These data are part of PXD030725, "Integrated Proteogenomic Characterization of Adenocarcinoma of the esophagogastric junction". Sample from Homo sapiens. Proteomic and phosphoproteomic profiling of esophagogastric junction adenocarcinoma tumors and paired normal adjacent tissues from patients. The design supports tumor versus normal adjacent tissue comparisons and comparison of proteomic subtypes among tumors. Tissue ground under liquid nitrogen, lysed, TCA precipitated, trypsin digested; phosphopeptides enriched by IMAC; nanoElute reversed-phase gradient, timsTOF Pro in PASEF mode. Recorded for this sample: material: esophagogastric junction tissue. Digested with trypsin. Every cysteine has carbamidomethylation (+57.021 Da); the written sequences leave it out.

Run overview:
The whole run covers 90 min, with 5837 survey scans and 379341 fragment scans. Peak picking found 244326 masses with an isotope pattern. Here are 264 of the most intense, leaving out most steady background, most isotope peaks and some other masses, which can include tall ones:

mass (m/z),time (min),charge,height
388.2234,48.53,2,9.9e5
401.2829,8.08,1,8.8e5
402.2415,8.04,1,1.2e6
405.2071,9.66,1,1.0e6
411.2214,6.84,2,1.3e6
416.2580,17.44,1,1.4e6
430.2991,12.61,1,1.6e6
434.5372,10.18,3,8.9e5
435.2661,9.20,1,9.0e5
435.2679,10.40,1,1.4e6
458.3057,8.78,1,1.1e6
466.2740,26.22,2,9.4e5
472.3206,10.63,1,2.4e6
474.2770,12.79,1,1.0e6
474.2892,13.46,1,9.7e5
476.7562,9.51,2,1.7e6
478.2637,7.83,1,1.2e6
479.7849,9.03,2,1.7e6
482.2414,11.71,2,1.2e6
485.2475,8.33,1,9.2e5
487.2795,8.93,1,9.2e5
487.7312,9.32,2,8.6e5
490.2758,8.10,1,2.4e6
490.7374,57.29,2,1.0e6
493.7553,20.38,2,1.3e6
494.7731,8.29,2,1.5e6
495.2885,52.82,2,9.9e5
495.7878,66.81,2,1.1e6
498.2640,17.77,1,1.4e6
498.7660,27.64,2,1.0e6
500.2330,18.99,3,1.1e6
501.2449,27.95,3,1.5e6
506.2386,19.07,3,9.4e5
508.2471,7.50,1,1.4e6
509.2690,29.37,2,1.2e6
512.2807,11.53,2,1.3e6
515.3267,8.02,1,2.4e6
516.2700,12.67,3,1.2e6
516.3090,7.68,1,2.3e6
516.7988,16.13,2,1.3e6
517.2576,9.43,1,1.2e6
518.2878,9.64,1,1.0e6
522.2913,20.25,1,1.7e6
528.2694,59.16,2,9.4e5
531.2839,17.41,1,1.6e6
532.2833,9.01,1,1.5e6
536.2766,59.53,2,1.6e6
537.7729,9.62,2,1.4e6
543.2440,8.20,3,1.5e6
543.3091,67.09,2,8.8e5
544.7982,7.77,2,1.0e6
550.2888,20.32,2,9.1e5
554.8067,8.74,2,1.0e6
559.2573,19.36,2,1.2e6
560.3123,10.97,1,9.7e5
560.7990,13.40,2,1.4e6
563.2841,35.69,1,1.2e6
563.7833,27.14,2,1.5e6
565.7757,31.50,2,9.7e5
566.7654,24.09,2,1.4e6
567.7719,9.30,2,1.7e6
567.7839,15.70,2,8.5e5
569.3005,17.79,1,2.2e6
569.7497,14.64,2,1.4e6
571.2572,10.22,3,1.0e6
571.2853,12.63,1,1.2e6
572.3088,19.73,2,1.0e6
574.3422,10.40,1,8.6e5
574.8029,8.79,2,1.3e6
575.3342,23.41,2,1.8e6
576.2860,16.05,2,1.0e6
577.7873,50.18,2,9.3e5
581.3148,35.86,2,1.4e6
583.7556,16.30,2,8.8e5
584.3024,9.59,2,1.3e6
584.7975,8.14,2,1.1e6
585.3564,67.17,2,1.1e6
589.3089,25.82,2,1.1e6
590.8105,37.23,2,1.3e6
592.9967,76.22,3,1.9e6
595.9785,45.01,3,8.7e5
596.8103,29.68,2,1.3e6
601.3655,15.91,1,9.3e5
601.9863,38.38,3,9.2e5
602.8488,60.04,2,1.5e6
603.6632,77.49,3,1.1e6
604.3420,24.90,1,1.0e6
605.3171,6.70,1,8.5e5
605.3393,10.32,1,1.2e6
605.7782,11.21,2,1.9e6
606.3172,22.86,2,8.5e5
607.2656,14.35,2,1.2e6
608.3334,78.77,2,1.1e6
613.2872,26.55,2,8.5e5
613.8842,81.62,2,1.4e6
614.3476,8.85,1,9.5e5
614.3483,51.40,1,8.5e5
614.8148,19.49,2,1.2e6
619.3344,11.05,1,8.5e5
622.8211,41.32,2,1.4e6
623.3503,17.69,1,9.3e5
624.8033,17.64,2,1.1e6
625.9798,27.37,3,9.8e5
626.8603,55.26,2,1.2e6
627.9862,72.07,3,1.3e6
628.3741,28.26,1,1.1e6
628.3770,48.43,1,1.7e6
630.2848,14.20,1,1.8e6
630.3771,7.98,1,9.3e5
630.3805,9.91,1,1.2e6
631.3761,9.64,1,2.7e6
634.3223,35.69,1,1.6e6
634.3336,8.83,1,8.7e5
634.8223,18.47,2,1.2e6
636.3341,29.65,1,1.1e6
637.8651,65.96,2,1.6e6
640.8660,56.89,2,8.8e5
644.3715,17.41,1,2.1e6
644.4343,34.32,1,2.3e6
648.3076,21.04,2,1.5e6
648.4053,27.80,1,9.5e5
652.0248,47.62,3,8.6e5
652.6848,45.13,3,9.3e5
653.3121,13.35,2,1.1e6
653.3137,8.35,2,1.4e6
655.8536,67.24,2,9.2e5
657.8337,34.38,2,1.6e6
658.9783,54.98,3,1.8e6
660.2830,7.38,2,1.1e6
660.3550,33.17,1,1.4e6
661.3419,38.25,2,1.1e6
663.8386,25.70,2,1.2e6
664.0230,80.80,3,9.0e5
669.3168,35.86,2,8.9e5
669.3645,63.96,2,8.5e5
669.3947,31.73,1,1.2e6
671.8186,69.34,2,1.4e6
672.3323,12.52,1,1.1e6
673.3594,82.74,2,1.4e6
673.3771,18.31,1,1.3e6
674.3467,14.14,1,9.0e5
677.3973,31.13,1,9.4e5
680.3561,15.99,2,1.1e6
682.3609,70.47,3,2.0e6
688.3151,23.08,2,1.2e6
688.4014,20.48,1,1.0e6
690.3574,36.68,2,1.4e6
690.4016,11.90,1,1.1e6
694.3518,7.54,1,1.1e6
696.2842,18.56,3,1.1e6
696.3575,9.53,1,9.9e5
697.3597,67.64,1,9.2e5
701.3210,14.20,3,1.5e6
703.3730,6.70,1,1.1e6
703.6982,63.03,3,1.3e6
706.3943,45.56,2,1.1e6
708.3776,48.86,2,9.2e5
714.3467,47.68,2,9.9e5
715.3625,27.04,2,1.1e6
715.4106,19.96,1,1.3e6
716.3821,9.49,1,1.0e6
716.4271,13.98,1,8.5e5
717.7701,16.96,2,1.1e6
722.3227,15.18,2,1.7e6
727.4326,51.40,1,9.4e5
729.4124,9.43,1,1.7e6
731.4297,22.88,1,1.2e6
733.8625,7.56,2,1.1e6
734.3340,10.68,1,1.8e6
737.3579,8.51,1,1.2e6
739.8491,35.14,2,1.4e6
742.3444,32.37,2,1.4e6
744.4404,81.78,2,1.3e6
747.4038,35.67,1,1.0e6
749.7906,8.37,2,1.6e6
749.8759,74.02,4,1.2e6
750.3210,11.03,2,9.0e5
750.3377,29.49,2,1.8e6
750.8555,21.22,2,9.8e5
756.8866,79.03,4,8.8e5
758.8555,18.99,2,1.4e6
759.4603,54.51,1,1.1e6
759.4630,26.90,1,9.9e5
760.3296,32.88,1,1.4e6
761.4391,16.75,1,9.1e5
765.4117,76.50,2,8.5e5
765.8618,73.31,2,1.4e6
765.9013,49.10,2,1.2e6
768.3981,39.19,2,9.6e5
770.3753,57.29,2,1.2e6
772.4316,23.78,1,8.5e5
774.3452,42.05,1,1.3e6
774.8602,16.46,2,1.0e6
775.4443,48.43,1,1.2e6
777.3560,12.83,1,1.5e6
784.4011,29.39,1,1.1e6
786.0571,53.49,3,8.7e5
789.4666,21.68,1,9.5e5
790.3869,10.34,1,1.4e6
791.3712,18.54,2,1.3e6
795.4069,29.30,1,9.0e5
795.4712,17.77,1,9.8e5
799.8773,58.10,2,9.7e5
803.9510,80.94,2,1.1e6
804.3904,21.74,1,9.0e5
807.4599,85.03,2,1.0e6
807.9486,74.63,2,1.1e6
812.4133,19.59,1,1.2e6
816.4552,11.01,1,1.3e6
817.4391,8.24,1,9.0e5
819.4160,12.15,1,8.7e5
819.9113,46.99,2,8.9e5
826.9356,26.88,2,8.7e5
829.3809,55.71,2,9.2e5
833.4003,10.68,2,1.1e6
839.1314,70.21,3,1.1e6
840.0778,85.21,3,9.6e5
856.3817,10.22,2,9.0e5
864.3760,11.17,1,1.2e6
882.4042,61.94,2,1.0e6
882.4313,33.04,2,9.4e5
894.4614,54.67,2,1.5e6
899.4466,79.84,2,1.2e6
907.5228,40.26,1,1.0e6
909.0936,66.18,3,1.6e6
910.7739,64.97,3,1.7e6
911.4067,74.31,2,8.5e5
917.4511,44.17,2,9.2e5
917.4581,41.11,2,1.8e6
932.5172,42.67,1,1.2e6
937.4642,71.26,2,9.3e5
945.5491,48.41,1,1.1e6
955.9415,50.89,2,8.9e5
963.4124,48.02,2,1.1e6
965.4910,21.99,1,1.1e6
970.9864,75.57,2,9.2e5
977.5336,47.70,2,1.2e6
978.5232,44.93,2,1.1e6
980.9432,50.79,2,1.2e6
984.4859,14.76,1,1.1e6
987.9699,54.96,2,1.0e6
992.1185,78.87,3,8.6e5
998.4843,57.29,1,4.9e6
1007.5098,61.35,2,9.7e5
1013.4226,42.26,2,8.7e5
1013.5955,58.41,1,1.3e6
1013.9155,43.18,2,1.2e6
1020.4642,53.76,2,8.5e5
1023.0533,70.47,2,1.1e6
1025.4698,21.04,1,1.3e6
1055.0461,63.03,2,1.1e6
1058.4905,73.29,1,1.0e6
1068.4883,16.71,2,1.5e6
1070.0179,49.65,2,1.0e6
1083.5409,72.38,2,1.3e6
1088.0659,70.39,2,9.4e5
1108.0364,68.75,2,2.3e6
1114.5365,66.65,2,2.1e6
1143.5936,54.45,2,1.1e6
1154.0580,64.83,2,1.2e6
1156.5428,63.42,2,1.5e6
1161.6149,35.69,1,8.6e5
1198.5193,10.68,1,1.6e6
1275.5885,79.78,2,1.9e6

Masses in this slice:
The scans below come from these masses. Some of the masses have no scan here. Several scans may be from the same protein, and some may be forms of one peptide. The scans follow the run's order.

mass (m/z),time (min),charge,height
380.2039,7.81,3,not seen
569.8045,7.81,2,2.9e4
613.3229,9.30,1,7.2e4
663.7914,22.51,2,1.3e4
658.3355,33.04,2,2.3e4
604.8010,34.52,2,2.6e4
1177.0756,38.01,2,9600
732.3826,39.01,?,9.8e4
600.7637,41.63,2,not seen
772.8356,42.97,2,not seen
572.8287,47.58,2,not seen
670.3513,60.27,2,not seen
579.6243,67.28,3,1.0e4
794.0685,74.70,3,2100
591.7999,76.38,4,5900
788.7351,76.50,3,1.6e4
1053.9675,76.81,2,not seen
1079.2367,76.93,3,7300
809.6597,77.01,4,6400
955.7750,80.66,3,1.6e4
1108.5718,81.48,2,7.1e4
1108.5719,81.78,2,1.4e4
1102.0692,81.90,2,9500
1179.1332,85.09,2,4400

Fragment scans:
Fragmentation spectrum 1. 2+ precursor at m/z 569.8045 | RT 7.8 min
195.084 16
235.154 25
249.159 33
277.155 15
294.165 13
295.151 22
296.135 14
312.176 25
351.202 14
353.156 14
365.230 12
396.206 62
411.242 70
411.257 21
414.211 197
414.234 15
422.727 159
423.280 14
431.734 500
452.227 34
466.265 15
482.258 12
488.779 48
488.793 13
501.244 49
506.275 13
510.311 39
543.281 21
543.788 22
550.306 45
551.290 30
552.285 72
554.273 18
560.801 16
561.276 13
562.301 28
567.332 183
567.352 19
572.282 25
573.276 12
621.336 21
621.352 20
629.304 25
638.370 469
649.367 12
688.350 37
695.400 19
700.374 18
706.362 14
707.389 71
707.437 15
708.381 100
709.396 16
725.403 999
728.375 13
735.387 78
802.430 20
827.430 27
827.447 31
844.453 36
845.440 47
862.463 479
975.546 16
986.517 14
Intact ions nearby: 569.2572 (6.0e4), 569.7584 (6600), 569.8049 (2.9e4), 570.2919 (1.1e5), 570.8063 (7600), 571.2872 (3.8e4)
Shortlist:
1. YIHSAGVVHR, 0.99
Marked peaks: 249.159 -> a2 | 277.155 -> b2 | 294.165 -> y2-H2O | 295.151 -> y2-NH3 | 296.135 -> int(HSA) | 312.176 -> y2 | 353.156 -> int(HSAG) | 396.206 -> b3-H2O | 411.242 -> y3 | 414.211 -> b3 | 422.727 -> y8-H2O 2+ | 431.734 -> y8 2+ | 501.244 -> b4 | 510.311 -> y4 | 550.306 -> y5-NH3 | 554.273 -> b5-H2O | 560.801 -> precursor-H2O 2+ | 567.332 -> y5 | 572.282 -> b5 | 621.352 -> y6-NH3 | 629.304 -> b6 | 638.370 -> y6 | 700.374 -> a7 | 707.389 -> y7-H2O | 708.381 -> y7-NH3 | 725.403 -> y7 | 728.375 -> b7 | 827.447 -> b8 | 844.453 -> y8-H2O | 845.440 -> y8-NH3 | 862.463 -> y8 | 975.546 -> y9

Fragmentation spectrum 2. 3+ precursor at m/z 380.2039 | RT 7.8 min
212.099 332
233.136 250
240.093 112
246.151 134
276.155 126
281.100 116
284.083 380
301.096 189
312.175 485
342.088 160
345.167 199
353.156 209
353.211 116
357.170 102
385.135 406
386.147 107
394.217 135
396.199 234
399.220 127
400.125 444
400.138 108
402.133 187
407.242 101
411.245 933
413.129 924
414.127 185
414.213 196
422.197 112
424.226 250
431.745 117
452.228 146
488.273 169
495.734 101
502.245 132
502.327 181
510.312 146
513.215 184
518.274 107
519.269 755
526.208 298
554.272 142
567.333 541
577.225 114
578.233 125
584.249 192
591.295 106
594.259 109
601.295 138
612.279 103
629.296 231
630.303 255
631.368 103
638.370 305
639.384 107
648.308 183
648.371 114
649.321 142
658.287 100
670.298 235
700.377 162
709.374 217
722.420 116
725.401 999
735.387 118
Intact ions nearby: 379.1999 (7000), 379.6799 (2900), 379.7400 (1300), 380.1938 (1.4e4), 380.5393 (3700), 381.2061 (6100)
Same neutral mass as scan 1, at another charge and at about the same time. Shared peaks include that scan's b3, b6, y2, y3, y4, y5, y6 and y7.
Shortlist:
1. YIHSAGVVHR, 0.99
Marked peaks: 312.175 -> y2 | 353.156 -> int(HSAG) | 394.217 -> y3-NH3 | 396.199 -> b3-H2O | 411.245 -> y3 | 414.213 -> b3 | 488.273 -> y9 2+ | 510.312 -> y4 | 554.272 -> b5-H2O | 567.333 -> y5 | 629.296 -> b6 | 638.370 -> y6 | 725.401 -> y7

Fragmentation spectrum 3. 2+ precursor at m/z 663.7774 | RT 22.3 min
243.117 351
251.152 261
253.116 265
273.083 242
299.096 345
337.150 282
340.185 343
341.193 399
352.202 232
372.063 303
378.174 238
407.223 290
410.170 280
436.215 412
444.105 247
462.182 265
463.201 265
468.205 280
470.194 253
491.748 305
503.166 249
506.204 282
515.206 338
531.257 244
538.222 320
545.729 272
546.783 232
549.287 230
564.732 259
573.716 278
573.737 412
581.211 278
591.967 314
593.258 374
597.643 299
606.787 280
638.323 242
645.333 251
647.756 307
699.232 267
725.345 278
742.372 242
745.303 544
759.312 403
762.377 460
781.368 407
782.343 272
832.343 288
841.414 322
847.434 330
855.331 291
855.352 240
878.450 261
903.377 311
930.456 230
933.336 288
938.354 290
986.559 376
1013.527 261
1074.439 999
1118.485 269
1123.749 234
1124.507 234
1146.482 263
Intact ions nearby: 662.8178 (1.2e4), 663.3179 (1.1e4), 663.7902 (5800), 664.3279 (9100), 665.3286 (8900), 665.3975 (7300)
Shortlist:
1. GYGLCHGSAGNAY, 0.45
Marked peaks: 253.116 -> y2 | 564.732 -> b12-NH3 2+ | 745.303 -> b7 | 759.312 -> y8-NH3 | 832.343 -> b8 | 903.377 -> b9 | 1074.439 -> b11

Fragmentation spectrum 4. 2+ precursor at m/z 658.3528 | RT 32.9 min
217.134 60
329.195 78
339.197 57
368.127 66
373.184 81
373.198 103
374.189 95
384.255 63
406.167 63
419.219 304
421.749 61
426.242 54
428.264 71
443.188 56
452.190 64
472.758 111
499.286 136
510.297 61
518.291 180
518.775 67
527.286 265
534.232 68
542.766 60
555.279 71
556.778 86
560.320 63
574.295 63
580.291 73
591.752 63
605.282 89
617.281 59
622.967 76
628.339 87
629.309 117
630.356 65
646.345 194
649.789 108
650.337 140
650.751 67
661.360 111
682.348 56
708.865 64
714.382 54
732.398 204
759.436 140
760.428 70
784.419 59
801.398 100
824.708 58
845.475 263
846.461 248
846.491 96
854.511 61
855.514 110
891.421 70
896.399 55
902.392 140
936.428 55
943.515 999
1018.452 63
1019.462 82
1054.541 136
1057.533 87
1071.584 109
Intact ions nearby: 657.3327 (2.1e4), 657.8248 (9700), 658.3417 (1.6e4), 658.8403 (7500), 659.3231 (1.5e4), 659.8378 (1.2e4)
Shortlist:
1. LMQPSLQVSQGK, 0.99
Marked peaks: 217.134 -> a2 | 373.184 -> b3 | 419.219 -> y4 | 518.291 -> y5 | 527.286 -> y10-H2O 2+ | 628.339 -> y6-H2O | 629.309 -> y6-NH3 | 646.345 -> y6 | 759.436 -> y7 | 846.461 -> y8 | 943.515 -> y9 | 1054.541 -> y10-NH3 | 1071.584 -> y10

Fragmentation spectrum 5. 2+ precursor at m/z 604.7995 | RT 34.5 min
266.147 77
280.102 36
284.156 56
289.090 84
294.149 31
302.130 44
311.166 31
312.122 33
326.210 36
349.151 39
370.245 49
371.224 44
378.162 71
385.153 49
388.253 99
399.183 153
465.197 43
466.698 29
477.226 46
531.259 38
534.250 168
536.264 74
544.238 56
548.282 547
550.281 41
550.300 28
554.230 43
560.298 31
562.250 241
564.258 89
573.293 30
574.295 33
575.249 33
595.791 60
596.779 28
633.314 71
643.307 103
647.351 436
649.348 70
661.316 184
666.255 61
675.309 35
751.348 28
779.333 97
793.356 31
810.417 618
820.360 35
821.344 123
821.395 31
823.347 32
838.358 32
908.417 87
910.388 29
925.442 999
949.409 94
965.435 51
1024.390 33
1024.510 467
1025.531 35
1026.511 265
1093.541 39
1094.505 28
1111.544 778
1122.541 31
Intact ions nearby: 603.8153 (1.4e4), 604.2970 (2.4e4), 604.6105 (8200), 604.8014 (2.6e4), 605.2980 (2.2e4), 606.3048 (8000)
Shortlist:
1. PSVDYVCQLK, 0.99
Marked peaks: 266.147 -> b3-H2O | 284.156 -> b3 | 302.130 -> int(SVD) | 370.245 -> y3-H2O | 371.224 -> y3-NH3 | 378.162 -> int(VDY) | 388.253 -> y3 | 399.183 -> b4 | 465.197 -> int(SVDY) | 531.259 -> y4-NH3 | 534.250 -> a5 | 544.238 -> b5-H2O | 548.282 -> y4 | 562.250 -> b5 | 595.791 -> precursor-H2O 2+ | 643.307 -> b6-H2O | 647.351 -> y5 | 661.316 -> b6 | 793.356 -> a7 | 810.417 -> y6 | 821.344 -> b7 | 908.417 -> y7-NH3 | 925.442 -> y7 | 949.409 -> b8 | 1024.510 -> y8 | 1093.541 -> y9-H2O | 1094.505 -> y9-NH3 | 1111.544 -> y9

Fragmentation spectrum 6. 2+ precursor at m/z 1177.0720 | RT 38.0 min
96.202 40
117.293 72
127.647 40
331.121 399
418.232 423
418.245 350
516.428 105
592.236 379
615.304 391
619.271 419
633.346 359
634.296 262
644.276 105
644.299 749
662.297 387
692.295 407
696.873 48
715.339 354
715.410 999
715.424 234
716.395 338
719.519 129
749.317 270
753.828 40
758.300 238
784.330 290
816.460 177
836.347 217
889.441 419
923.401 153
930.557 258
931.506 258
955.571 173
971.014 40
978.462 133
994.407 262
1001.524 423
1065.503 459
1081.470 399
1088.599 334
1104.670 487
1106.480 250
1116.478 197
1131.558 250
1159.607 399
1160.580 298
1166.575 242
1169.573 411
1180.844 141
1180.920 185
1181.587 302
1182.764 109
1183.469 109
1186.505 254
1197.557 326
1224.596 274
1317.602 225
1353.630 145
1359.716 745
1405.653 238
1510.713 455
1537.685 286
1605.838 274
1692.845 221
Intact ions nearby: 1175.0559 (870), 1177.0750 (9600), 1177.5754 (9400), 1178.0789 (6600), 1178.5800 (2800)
Shortlist:
1. AESSSSISSSASLSAANTPTVGVSR, 0.90
Marked peaks: 418.245 -> y4 | 644.299 -> b7-H2O | 662.297 -> b7 | 715.410 -> y7 | 749.317 -> b8 | 816.460 -> y8 | 836.347 -> b9 | 923.401 -> b10 | 1001.524 -> y10 | 1081.470 -> b12 | 1159.607 -> y12 | 1359.716 -> y14 | 1405.653 -> b16-H2O | 1537.685 -> b17

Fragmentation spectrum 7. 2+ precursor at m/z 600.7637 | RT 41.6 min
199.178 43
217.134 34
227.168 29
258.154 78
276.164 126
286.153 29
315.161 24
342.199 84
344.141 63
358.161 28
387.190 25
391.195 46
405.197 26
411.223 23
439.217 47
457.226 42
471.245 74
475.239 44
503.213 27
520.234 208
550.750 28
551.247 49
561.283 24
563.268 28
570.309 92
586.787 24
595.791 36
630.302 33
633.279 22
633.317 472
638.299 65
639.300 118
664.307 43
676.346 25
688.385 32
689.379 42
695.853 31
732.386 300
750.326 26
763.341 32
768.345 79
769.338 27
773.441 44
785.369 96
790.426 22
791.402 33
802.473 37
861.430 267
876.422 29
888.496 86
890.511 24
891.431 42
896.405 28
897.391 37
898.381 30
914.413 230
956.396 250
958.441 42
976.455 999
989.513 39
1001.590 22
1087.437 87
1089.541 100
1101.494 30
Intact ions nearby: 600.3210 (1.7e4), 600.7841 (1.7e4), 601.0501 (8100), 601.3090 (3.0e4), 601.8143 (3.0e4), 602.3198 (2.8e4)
Shortlist:
1. IMGMEFSEEK, 0.90
Marked peaks: 217.134 -> a2 | 387.190 -> y3-H2O | 405.197 -> y3 | 639.300 -> y5 | 750.326 -> y6-H2O | 768.345 -> y6 | 956.396 -> y8 | 1087.437 -> y9

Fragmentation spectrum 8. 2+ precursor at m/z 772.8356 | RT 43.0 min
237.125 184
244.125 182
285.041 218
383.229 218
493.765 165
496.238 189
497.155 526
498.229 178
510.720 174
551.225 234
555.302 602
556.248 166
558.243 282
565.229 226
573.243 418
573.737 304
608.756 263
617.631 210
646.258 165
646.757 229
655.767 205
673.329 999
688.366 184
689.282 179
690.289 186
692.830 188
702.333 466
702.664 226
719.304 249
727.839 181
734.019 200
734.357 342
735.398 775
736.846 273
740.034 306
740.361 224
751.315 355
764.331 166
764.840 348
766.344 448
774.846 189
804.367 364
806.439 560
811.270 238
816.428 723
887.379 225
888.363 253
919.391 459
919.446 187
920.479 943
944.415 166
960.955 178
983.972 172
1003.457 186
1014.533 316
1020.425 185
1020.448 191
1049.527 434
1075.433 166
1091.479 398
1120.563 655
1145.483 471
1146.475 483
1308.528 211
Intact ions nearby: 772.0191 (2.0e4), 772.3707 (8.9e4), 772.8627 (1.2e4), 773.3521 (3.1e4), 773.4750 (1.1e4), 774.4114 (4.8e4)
Shortlist:
1. GYGLCHGSAGNAYAF, 0.50
Marked peaks: 237.125 -> y2 | 551.225 -> b5 | 573.243 -> b12 2+ | 646.258 -> b13-NH3 2+ | 646.757 -> b13-NH3 2+ iso1 | 690.289 -> b14 2+ | 764.331 -> precursor-NH3 2+ | 1145.483 -> b12 | 1308.528 -> b13

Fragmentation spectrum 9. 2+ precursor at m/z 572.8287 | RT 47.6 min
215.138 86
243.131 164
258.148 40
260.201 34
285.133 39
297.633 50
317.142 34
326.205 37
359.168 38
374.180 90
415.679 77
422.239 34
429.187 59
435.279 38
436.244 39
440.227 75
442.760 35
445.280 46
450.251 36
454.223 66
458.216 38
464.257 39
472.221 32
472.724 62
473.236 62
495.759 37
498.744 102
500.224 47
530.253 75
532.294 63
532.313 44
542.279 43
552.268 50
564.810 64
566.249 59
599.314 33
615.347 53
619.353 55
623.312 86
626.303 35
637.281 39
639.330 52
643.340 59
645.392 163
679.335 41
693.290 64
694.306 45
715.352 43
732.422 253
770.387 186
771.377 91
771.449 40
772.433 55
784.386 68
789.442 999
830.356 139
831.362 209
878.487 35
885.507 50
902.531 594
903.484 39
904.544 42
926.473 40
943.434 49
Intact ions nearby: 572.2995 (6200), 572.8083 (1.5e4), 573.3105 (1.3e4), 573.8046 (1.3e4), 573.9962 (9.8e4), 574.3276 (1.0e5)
Shortlist:
1. EIIGSLSNAIK, 0.99
Marked peaks: 215.138 -> a2 | 243.131 -> b2 | 258.148 -> y5-NH3 2+ | 260.201 -> y2 | 442.760 -> y9-H2O 2+ | 445.280 -> y4 | 532.313 -> y5 | 645.392 -> y6 | 732.422 -> y7 | 771.449 -> y8-H2O | 772.433 -> y8-NH3 | 789.442 -> y8 | 885.507 -> y9-NH3 | 902.531 -> y9

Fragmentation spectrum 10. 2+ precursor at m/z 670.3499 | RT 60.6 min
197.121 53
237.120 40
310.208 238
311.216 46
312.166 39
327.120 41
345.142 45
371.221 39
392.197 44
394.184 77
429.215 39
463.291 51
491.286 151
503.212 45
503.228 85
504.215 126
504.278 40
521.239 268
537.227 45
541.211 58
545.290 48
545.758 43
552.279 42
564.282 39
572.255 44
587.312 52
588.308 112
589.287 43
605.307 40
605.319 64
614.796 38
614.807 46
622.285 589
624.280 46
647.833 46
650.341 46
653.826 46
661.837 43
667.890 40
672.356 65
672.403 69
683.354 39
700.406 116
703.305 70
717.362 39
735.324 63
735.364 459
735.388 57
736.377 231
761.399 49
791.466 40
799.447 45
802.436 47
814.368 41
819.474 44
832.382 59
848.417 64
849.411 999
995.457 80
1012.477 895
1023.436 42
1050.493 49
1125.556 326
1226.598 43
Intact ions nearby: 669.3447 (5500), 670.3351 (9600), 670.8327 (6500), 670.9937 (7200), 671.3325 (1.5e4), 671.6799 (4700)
Shortlist:
1. LTLYNLTQDMK, 0.99
Marked peaks: 310.208 -> b3-H2O | 345.142 -> int(TQD) | 463.291 -> a4 | 491.286 -> b4 | 503.228 -> y4-H2O | 504.215 -> y4-NH3 | 504.278 -> int(LYNL) | 521.239 -> y4 | 587.312 -> b5-H2O | 588.308 -> b5-NH3 | 605.319 -> b5 | 622.285 -> y5 | 661.837 -> precursor-NH3 2+ | 700.406 -> b6-H2O | 717.362 -> y6-H2O | 735.364 -> y6 | 791.466 -> a7 | 802.436 -> b7-NH3 | 819.474 -> b7 | 832.382 -> y7-NH3 | 849.411 -> y7 | 995.457 -> y8-NH3 | 1012.477 -> y8 | 1125.556 -> y9 | 1226.598 -> y10

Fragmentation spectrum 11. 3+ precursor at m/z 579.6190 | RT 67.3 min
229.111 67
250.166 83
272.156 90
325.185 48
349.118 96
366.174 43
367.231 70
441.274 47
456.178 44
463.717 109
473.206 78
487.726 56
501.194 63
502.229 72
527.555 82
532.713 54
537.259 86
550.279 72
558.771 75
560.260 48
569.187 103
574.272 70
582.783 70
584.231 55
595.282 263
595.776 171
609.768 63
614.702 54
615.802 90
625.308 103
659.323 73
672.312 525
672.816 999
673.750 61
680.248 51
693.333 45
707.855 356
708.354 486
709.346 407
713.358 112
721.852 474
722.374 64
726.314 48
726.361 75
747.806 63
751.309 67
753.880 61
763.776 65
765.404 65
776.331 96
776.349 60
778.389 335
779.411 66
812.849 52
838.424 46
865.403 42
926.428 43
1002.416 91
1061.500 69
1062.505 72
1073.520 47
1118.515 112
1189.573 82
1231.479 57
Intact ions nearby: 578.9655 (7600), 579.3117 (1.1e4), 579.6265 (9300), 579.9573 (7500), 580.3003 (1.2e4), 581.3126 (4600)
Shortlist:
1. DLLVHWCHGAPGVIY, 0.98
Marked peaks: 325.185 -> int(APGV) | 367.231 -> int(PGVI) | 441.274 -> b4 | 595.282 -> b10 2+ | 672.312 -> b12 2+ | 721.852 -> b13 2+ | 778.389 -> b14 2+ | 1061.500 -> b8 | 1062.505 -> b8 iso1 | 1118.515 -> b9 | 1189.573 -> b10

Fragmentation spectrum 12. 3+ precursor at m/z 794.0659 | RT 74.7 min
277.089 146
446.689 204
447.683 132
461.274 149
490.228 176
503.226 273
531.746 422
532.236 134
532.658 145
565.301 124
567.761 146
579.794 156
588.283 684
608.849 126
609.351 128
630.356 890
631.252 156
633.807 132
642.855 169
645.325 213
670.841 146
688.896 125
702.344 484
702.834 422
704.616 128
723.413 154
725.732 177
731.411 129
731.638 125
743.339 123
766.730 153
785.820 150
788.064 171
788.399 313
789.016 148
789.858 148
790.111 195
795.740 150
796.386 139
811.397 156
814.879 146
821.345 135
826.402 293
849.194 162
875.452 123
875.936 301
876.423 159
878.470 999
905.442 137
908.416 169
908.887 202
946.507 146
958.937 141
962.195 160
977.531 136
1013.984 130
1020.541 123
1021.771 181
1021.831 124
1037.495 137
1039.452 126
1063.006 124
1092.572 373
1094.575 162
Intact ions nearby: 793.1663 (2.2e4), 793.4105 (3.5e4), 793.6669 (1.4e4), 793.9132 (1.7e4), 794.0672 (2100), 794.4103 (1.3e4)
Shortlist:
1. HM(+15.99)QHENVIGLLDVFTPASSLR, 0.90
Marked peaks: 446.689 -> b7 2+ | 503.226 -> b8 2+ | 531.746 -> b9 2+ | 588.283 -> b10 2+ | 630.356 -> y6 | 702.344 -> b12 2+ | 731.411 -> y7 | 788.064 -> precursor-H2O 3+ | 788.399 -> precursor-NH3 3+ | 875.936 -> b15 2+ | 878.470 -> y8 | 977.531 -> y9 | 1092.572 -> y10

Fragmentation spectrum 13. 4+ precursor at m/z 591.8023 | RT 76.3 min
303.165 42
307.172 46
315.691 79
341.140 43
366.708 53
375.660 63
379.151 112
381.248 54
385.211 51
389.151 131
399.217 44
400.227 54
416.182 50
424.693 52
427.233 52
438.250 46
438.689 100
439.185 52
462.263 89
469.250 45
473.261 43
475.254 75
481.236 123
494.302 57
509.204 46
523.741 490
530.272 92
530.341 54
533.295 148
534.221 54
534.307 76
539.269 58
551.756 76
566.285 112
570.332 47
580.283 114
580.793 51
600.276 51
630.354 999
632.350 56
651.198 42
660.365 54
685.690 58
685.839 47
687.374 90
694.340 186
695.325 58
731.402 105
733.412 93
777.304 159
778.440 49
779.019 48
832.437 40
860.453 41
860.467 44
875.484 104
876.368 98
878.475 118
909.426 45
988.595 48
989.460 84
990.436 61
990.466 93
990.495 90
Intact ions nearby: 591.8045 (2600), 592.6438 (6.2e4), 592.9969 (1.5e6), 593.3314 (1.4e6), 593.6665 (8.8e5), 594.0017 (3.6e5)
Compared with scan 12, the neutral mass is about 16.00 Da lighter. Recurring here: scan 12's y6, y7 and y8. Moved by the same mass, divided by the ion's charge: that scan's b7 2+ to 438.689, b9 2+ to 523.741, b10 2+ to 580.283, b12 2+ to 694.340.
Shortlist:
1. HMQHENVIGLLDVFTPASSLR, 0.99
Marked peaks: 307.172 -> y6-NH3 2+ | 379.151 -> b3-H2O | 389.151 -> b6 2+ | 438.689 -> b7 2+ | 462.263 -> y4 | 475.254 -> int(LDVF) | 509.204 -> int(QHEN) | 523.741 -> b9 2+ | 533.295 -> y5 | 534.221 -> b4 | 580.283 -> b10 2+ | 630.354 -> y6 | 694.340 -> b12 2+ | 731.402 -> y7 | 777.304 -> b6 | 860.467 -> y8-H2O | 876.368 -> b7 | 878.475 -> y8 | 989.460 -> b8 | 990.466 -> b8 iso1

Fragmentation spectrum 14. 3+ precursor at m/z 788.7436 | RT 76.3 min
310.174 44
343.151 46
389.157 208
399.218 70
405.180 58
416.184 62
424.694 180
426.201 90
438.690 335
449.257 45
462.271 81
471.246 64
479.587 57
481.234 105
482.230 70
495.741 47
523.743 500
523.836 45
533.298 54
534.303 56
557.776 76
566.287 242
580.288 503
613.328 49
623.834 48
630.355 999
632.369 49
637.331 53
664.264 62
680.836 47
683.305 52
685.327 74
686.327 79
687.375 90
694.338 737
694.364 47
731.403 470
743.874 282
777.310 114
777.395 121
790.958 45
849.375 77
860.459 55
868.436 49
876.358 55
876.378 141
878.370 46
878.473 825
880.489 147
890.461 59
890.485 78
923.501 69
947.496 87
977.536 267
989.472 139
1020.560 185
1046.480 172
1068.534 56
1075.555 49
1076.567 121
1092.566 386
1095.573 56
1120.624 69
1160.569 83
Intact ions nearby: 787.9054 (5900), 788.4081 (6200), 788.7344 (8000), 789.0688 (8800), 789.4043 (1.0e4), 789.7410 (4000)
The same neutral mass as scan 13, in a different charge state and at about the same time. Shared peaks include scan 13's b9 2+, b10 2+, b12 2+, y4, y5, y6, y7 and y8.
Shortlist:
1. HMQHENVIGLLDVFTPASSLR, 0.99
Marked peaks: 389.157 -> b6 2+ | 438.690 -> b7 2+ | 462.271 -> y4 | 523.743 -> b9 2+ | 533.298 -> y5 | 580.288 -> b10 2+ | 613.328 -> y6-NH3 | 630.355 -> y6 | 685.327 -> b12-H2O 2+ | 694.338 -> b12 2+ | 731.403 -> y7 | 743.874 -> b13 2+ | 777.310 -> b6 | 860.459 -> y8-H2O | 876.378 -> b7 | 878.473 -> y8 | 977.536 -> y9 | 989.472 -> b8 | 1046.480 -> b9 | 1075.555 -> y10-NH3 | 1092.566 -> y10

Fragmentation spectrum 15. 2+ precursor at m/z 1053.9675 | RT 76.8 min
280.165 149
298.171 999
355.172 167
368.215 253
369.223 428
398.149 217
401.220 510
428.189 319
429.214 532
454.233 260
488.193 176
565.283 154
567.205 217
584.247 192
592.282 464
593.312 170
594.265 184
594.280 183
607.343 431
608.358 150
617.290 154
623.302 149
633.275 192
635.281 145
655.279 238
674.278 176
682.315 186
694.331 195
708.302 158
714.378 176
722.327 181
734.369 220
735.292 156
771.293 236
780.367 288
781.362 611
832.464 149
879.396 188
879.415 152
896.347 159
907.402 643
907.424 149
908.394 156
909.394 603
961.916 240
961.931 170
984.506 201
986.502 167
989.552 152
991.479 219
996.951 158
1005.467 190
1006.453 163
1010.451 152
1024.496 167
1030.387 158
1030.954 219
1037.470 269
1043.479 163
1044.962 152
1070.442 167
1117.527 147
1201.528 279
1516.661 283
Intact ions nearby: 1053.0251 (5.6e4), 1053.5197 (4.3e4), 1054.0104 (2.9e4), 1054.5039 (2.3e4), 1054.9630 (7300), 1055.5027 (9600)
Shortlist:
1. SPLMYEWYQEYYVGAAH, 0.99
Marked peaks: 280.165 -> b3-H2O | 298.171 -> b3 | 355.172 -> y4 | 401.220 -> a4 | 429.214 -> b4 | 454.233 -> y5 | 592.282 -> b5 | 780.367 -> y7 | 907.402 -> b7 | 909.394 -> y8 | 961.931 -> y15 2+ | 1010.451 -> y16 2+ | 1037.470 -> y9 | 1044.962 -> precursor-H2O 2+

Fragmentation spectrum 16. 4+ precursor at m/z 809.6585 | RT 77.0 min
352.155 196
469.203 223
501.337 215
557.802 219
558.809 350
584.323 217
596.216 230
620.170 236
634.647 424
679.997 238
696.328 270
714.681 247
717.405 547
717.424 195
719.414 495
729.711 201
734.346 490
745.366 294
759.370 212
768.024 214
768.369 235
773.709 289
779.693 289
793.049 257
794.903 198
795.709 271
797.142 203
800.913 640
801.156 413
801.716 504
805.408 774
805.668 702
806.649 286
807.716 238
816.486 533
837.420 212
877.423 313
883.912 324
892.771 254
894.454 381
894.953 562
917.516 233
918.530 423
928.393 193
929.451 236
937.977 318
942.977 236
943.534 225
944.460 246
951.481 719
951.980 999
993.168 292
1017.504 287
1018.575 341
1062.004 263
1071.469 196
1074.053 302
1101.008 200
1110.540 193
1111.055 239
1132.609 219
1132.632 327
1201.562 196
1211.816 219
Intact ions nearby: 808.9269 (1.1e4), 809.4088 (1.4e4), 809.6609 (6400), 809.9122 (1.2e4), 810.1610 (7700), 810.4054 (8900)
Shortlist:
1. EIHLQIGQVHEEFINNMANTTVESLIQK, 0.90
Marked peaks: 501.337 -> y4 | 557.802 -> y10-H2O 2+ | 634.647 -> b16 3+ | 717.405 -> y6 | 773.709 -> b20 3+ | 805.408 -> precursor-NH3 4+ | 816.486 -> y7 | 837.420 -> b14 2+ | 894.454 -> b15 2+ | 894.953 -> b15 2+ iso1 | 917.516 -> y8 | 942.977 -> b16-NH3 2+ | 951.481 -> b16 2+ | 951.980 -> b16 2+ iso1 | 1018.575 -> b9 | 1101.008 -> b19-NH3 2+ | 1132.632 -> y10 | 1201.562 -> b21-H2O 2+

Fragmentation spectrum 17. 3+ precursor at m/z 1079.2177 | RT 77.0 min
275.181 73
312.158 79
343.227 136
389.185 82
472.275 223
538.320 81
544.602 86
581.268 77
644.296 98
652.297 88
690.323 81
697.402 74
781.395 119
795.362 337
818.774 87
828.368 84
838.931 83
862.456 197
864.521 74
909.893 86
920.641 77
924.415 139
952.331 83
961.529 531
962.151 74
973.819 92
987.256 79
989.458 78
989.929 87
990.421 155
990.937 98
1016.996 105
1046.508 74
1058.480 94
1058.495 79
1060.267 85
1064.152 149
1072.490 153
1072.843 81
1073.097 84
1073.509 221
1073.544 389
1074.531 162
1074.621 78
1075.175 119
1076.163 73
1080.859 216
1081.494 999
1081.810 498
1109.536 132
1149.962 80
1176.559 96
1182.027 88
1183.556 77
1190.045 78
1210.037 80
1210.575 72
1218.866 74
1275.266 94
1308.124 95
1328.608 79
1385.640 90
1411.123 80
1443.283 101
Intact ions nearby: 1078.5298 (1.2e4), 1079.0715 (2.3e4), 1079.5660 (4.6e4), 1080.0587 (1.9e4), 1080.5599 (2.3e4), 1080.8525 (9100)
Shortlist:
1. EIHLQIGQVHEEFINNMANTTVESLIQK, 0.50
2. STLVAGSVVM(+15.99)AFEEVCPDRIDLIHKNYR, 0.10
Marked peaks, taking the likeliest candidate: 1016.996 -> b17 2+ | 1073.544 -> precursor-NH3 3+ | 1109.536 -> b19 2+ | 1210.575 -> b21 2+

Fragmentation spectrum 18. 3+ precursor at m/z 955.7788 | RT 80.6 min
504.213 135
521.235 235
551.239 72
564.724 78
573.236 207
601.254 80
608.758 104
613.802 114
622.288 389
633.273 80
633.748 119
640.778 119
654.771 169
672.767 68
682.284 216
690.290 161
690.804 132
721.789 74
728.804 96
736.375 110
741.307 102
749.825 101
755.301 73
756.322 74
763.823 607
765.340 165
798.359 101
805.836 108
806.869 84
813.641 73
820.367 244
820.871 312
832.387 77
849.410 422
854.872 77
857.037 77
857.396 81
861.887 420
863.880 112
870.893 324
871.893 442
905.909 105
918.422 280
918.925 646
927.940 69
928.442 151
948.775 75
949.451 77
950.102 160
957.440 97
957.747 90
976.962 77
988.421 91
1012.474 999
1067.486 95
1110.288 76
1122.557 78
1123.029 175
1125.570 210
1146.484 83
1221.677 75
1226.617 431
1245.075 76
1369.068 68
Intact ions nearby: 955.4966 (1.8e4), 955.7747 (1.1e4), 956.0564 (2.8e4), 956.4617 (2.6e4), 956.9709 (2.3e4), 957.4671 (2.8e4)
Against scan 10, this peptide measures about 1525.63 Da heavier. Shared peaks include that scan's y4, y5, y7, y8, y9 and y10.
Shortlist:
1. GYGLCHGSAGNAYAFLTLYNLTQDMK, 0.90
Marked peaks: 504.213 -> y4-NH3 | 521.235 -> y4 | 551.239 -> b5 | 564.724 -> b12-NH3 2+ | 573.236 -> b12 2+ | 613.802 -> y10 2+ | 622.288 -> y5 | 654.771 -> b13 2+ | 690.290 -> b14 2+ | 755.301 -> b15-NH3 2+ | 763.823 -> b15 2+ | 820.367 -> b16 2+ | 820.871 -> b16 2+ iso1 | 832.387 -> y7-NH3 | 849.410 -> y7 | 861.887 -> b17-H2O 2+ | 870.893 -> b17 2+ | 918.422 -> b18-H2O 2+ | 918.925 -> b18-NH3 2+ | 950.102 -> precursor-NH3 3+ | 1012.474 -> y8 | 1125.570 -> y9 | 1226.617 -> y10

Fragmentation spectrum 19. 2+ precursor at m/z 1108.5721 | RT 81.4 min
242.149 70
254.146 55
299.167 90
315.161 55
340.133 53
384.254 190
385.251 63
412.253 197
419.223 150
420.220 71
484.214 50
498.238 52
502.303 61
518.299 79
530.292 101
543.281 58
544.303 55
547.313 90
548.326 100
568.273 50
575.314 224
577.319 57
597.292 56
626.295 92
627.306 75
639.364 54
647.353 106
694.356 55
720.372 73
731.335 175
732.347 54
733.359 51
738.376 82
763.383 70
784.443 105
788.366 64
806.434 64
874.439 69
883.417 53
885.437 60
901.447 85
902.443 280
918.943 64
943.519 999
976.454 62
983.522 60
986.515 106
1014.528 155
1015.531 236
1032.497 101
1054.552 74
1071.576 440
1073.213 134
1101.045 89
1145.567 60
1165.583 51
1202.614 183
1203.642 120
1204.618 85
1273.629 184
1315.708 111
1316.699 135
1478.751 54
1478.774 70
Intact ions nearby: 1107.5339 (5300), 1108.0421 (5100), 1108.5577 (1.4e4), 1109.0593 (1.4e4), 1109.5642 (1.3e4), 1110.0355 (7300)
Compared with scan 4, the neutral mass is about 900.44 Da heavier. The peaks in common include that scan's y4, y5, y9 and y10. Moved by the same mass: scan 4's b3 to 1273.629 (b11 here).
Shortlist:
1. GLAGIYYYLMQPSLQVSQGK, 0.99
Marked peaks: 242.149 -> b3 | 299.167 -> b4 | 315.161 -> y3-NH3 | 412.253 -> b5 | 419.223 -> y4 | 518.299 -> y5 | 575.314 -> b6 | 720.372 -> b7-H2O | 738.376 -> b7 | 883.417 -> b8-H2O | 901.447 -> b8 | 943.519 -> y9 | 1014.528 -> b9 | 1054.552 -> y10-NH3 | 1071.576 -> y10 | 1145.567 -> b10 | 1202.614 -> y11 | 1273.629 -> b11 | 1315.708 -> y12 | 1478.774 -> y13

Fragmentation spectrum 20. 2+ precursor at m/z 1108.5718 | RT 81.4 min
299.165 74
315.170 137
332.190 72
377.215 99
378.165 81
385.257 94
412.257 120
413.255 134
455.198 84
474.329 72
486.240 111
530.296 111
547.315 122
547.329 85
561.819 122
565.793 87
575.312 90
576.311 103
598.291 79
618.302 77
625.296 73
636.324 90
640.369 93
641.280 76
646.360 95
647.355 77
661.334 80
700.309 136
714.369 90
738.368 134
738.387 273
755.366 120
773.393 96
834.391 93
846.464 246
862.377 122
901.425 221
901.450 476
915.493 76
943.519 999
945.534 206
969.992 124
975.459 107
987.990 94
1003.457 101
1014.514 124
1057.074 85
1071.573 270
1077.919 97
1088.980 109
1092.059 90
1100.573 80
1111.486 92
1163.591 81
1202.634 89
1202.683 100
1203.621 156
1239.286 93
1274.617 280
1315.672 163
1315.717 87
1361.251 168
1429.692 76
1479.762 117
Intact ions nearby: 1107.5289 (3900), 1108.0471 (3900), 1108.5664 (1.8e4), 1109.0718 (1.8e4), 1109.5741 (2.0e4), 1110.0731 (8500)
The same precursor as scan 19 and at about the same time. The peaks in common include that scan's b6, b7, b8, b9, y9, y10, y11 and y12.
Shortlist:
1. GLAGIYYYLMQPSLQVSQGK, 0.99
Marked peaks: 315.170 -> y3-NH3 | 332.190 -> y3 | 412.257 -> b5 | 575.312 -> b6 | 646.360 -> y6 | 738.387 -> b7 | 846.464 -> y8 | 901.450 -> b8 | 943.519 -> y9 | 987.990 -> y17 2+ | 1014.514 -> b9 | 1071.573 -> y10 | 1202.634 -> y11 | 1315.717 -> y12

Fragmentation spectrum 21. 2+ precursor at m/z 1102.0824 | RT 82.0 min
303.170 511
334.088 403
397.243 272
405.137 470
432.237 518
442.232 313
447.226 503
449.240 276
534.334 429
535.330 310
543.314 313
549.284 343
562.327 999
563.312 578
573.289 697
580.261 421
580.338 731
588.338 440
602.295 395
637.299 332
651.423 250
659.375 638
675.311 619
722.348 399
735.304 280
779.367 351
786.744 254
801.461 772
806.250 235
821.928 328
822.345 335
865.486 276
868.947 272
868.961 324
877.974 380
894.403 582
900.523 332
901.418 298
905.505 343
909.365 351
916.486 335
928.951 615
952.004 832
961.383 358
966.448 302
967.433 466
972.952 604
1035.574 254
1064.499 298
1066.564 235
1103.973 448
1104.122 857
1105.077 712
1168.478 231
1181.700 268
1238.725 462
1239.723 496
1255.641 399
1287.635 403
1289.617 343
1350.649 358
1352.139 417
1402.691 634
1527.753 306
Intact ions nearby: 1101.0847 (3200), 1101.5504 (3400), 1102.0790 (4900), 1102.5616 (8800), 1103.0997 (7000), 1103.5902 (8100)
Shortlist:
1. SITFLCGDAGPLAVAAVLYHK, 0.99
Marked peaks: 449.240 -> b4 | 562.327 -> b5 | 659.375 -> y5 | 722.348 -> b6 | 779.367 -> b7 | 801.461 -> y7 | 868.961 -> y17-H2O 2+ | 877.974 -> y17 2+ | 894.403 -> b8 | 900.523 -> y8 | 1181.700 -> y11 | 1238.725 -> y12 | 1239.723 -> y12 iso1 | 1402.691 -> b14

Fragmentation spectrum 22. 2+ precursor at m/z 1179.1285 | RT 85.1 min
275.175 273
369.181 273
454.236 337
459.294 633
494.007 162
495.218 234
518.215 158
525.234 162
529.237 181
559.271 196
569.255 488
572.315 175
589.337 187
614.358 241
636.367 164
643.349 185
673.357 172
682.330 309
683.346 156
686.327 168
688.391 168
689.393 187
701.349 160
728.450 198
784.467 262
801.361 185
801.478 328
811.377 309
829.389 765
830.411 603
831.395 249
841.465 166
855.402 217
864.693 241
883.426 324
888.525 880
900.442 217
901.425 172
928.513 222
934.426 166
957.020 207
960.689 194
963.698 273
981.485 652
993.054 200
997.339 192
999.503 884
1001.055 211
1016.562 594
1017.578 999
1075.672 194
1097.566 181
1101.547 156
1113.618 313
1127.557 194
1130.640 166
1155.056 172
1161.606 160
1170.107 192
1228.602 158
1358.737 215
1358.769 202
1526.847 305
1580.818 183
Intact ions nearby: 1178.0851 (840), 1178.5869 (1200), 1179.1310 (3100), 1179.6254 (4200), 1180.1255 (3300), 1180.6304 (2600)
Shortlist:
1. EEVAGTLEAVQTIQSITQALQK, 0.99
Marked peaks: 275.175 -> y2 | 459.294 -> y4 | 569.255 -> b6-H2O | 682.330 -> b7-H2O | 688.391 -> y6 | 784.467 -> y7-NH3 | 801.478 -> y7 | 811.377 -> b8-H2O | 829.389 -> b8 | 888.525 -> y8 | 900.442 -> b9 | 981.485 -> b10-H2O | 999.503 -> b10 | 1016.562 -> y9 | 1127.557 -> b11 | 1170.107 -> precursor-H2O 2+ | 1228.602 -> b12 | 1358.769 -> y12

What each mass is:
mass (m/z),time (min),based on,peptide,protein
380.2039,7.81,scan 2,YIHSAGVVHR,MAPK13
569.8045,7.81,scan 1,YIHSAGVVHR,MAPK13
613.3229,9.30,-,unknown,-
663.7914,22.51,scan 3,GYGLCHGSAGNAY (only a guess),"LANCL1, if the peptide is right"
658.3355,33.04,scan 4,LMQPSLQVSQGK,LANCL1
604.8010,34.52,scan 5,PSVDYVCQLK,LANCL1
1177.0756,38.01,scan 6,AESSSSISSSASLSAANTPTVGVSR,FCHO2
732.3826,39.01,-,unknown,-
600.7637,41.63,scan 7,IMGMEFSEEK,MAPK13
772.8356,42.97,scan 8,GYGLCHGSAGNAYAF (uncertain),"LANCL1, if the peptide is right"
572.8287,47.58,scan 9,EIIGSLSNAIK,FCHO2
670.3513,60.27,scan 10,LTLYNLTQDMK,LANCL1
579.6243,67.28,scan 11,DLLVHWCHGAPGVIY,LANCL1
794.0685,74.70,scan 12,HM(+15.99)QHENVIGLLDVFTPASSLR,MAPK13
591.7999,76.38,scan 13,HMQHENVIGLLDVFTPASSLR,MAPK13
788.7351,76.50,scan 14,HMQHENVIGLLDVFTPASSLR,MAPK13
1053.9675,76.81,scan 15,SPLMYEWYQEYYVGAAH,LANCL1
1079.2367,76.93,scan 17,EIHLQIGQVHEEFINNMANTTVESLIQK (only a guess),"FCHO2, if the peptide is right"
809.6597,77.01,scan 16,EIHLQIGQVHEEFINNMANTTVESLIQK,FCHO2
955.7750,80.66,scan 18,GYGLCHGSAGNAYAFLTLYNLTQDMK,LANCL1
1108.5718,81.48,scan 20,GLAGIYYYLMQPSLQVSQGK,LANCL1
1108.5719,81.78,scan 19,GLAGIYYYLMQPSLQVSQGK,LANCL1
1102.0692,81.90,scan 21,SITFLCGDAGPLAVAAVLYHK,LANCL1
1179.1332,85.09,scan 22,EEVAGTLEAVQTIQSITQALQK,FCHO2

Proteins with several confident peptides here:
- Scans 1, 2, 7, 12, 13 and 14: 3 peptides of Mitogen-activated protein kinase 13 (MAPK13, O15264). These scans cover residues 78-98, 117-126 and 140-149 of its 365 residues.
- Scans 4, 5, 10, 11, 15, 18, 19, 20 and 21: 8 peptides of Glutathione S-transferase LANCL1 (LANCL1, O43813). These scans cover residues 103-123, 203-239, 246-255, 270-284 and 318-343 of its 399 residues. Scans 3 and 8 may belong here too.
- Scans 6, 9, 16 and 22: 4 peptides of F-BAR domain only protein 2 (FCHO2, Q0JRZ9). These scans cover residues 117-138, 215-253 and 506-530 of its 810 residues. Scan 17 may belong here too.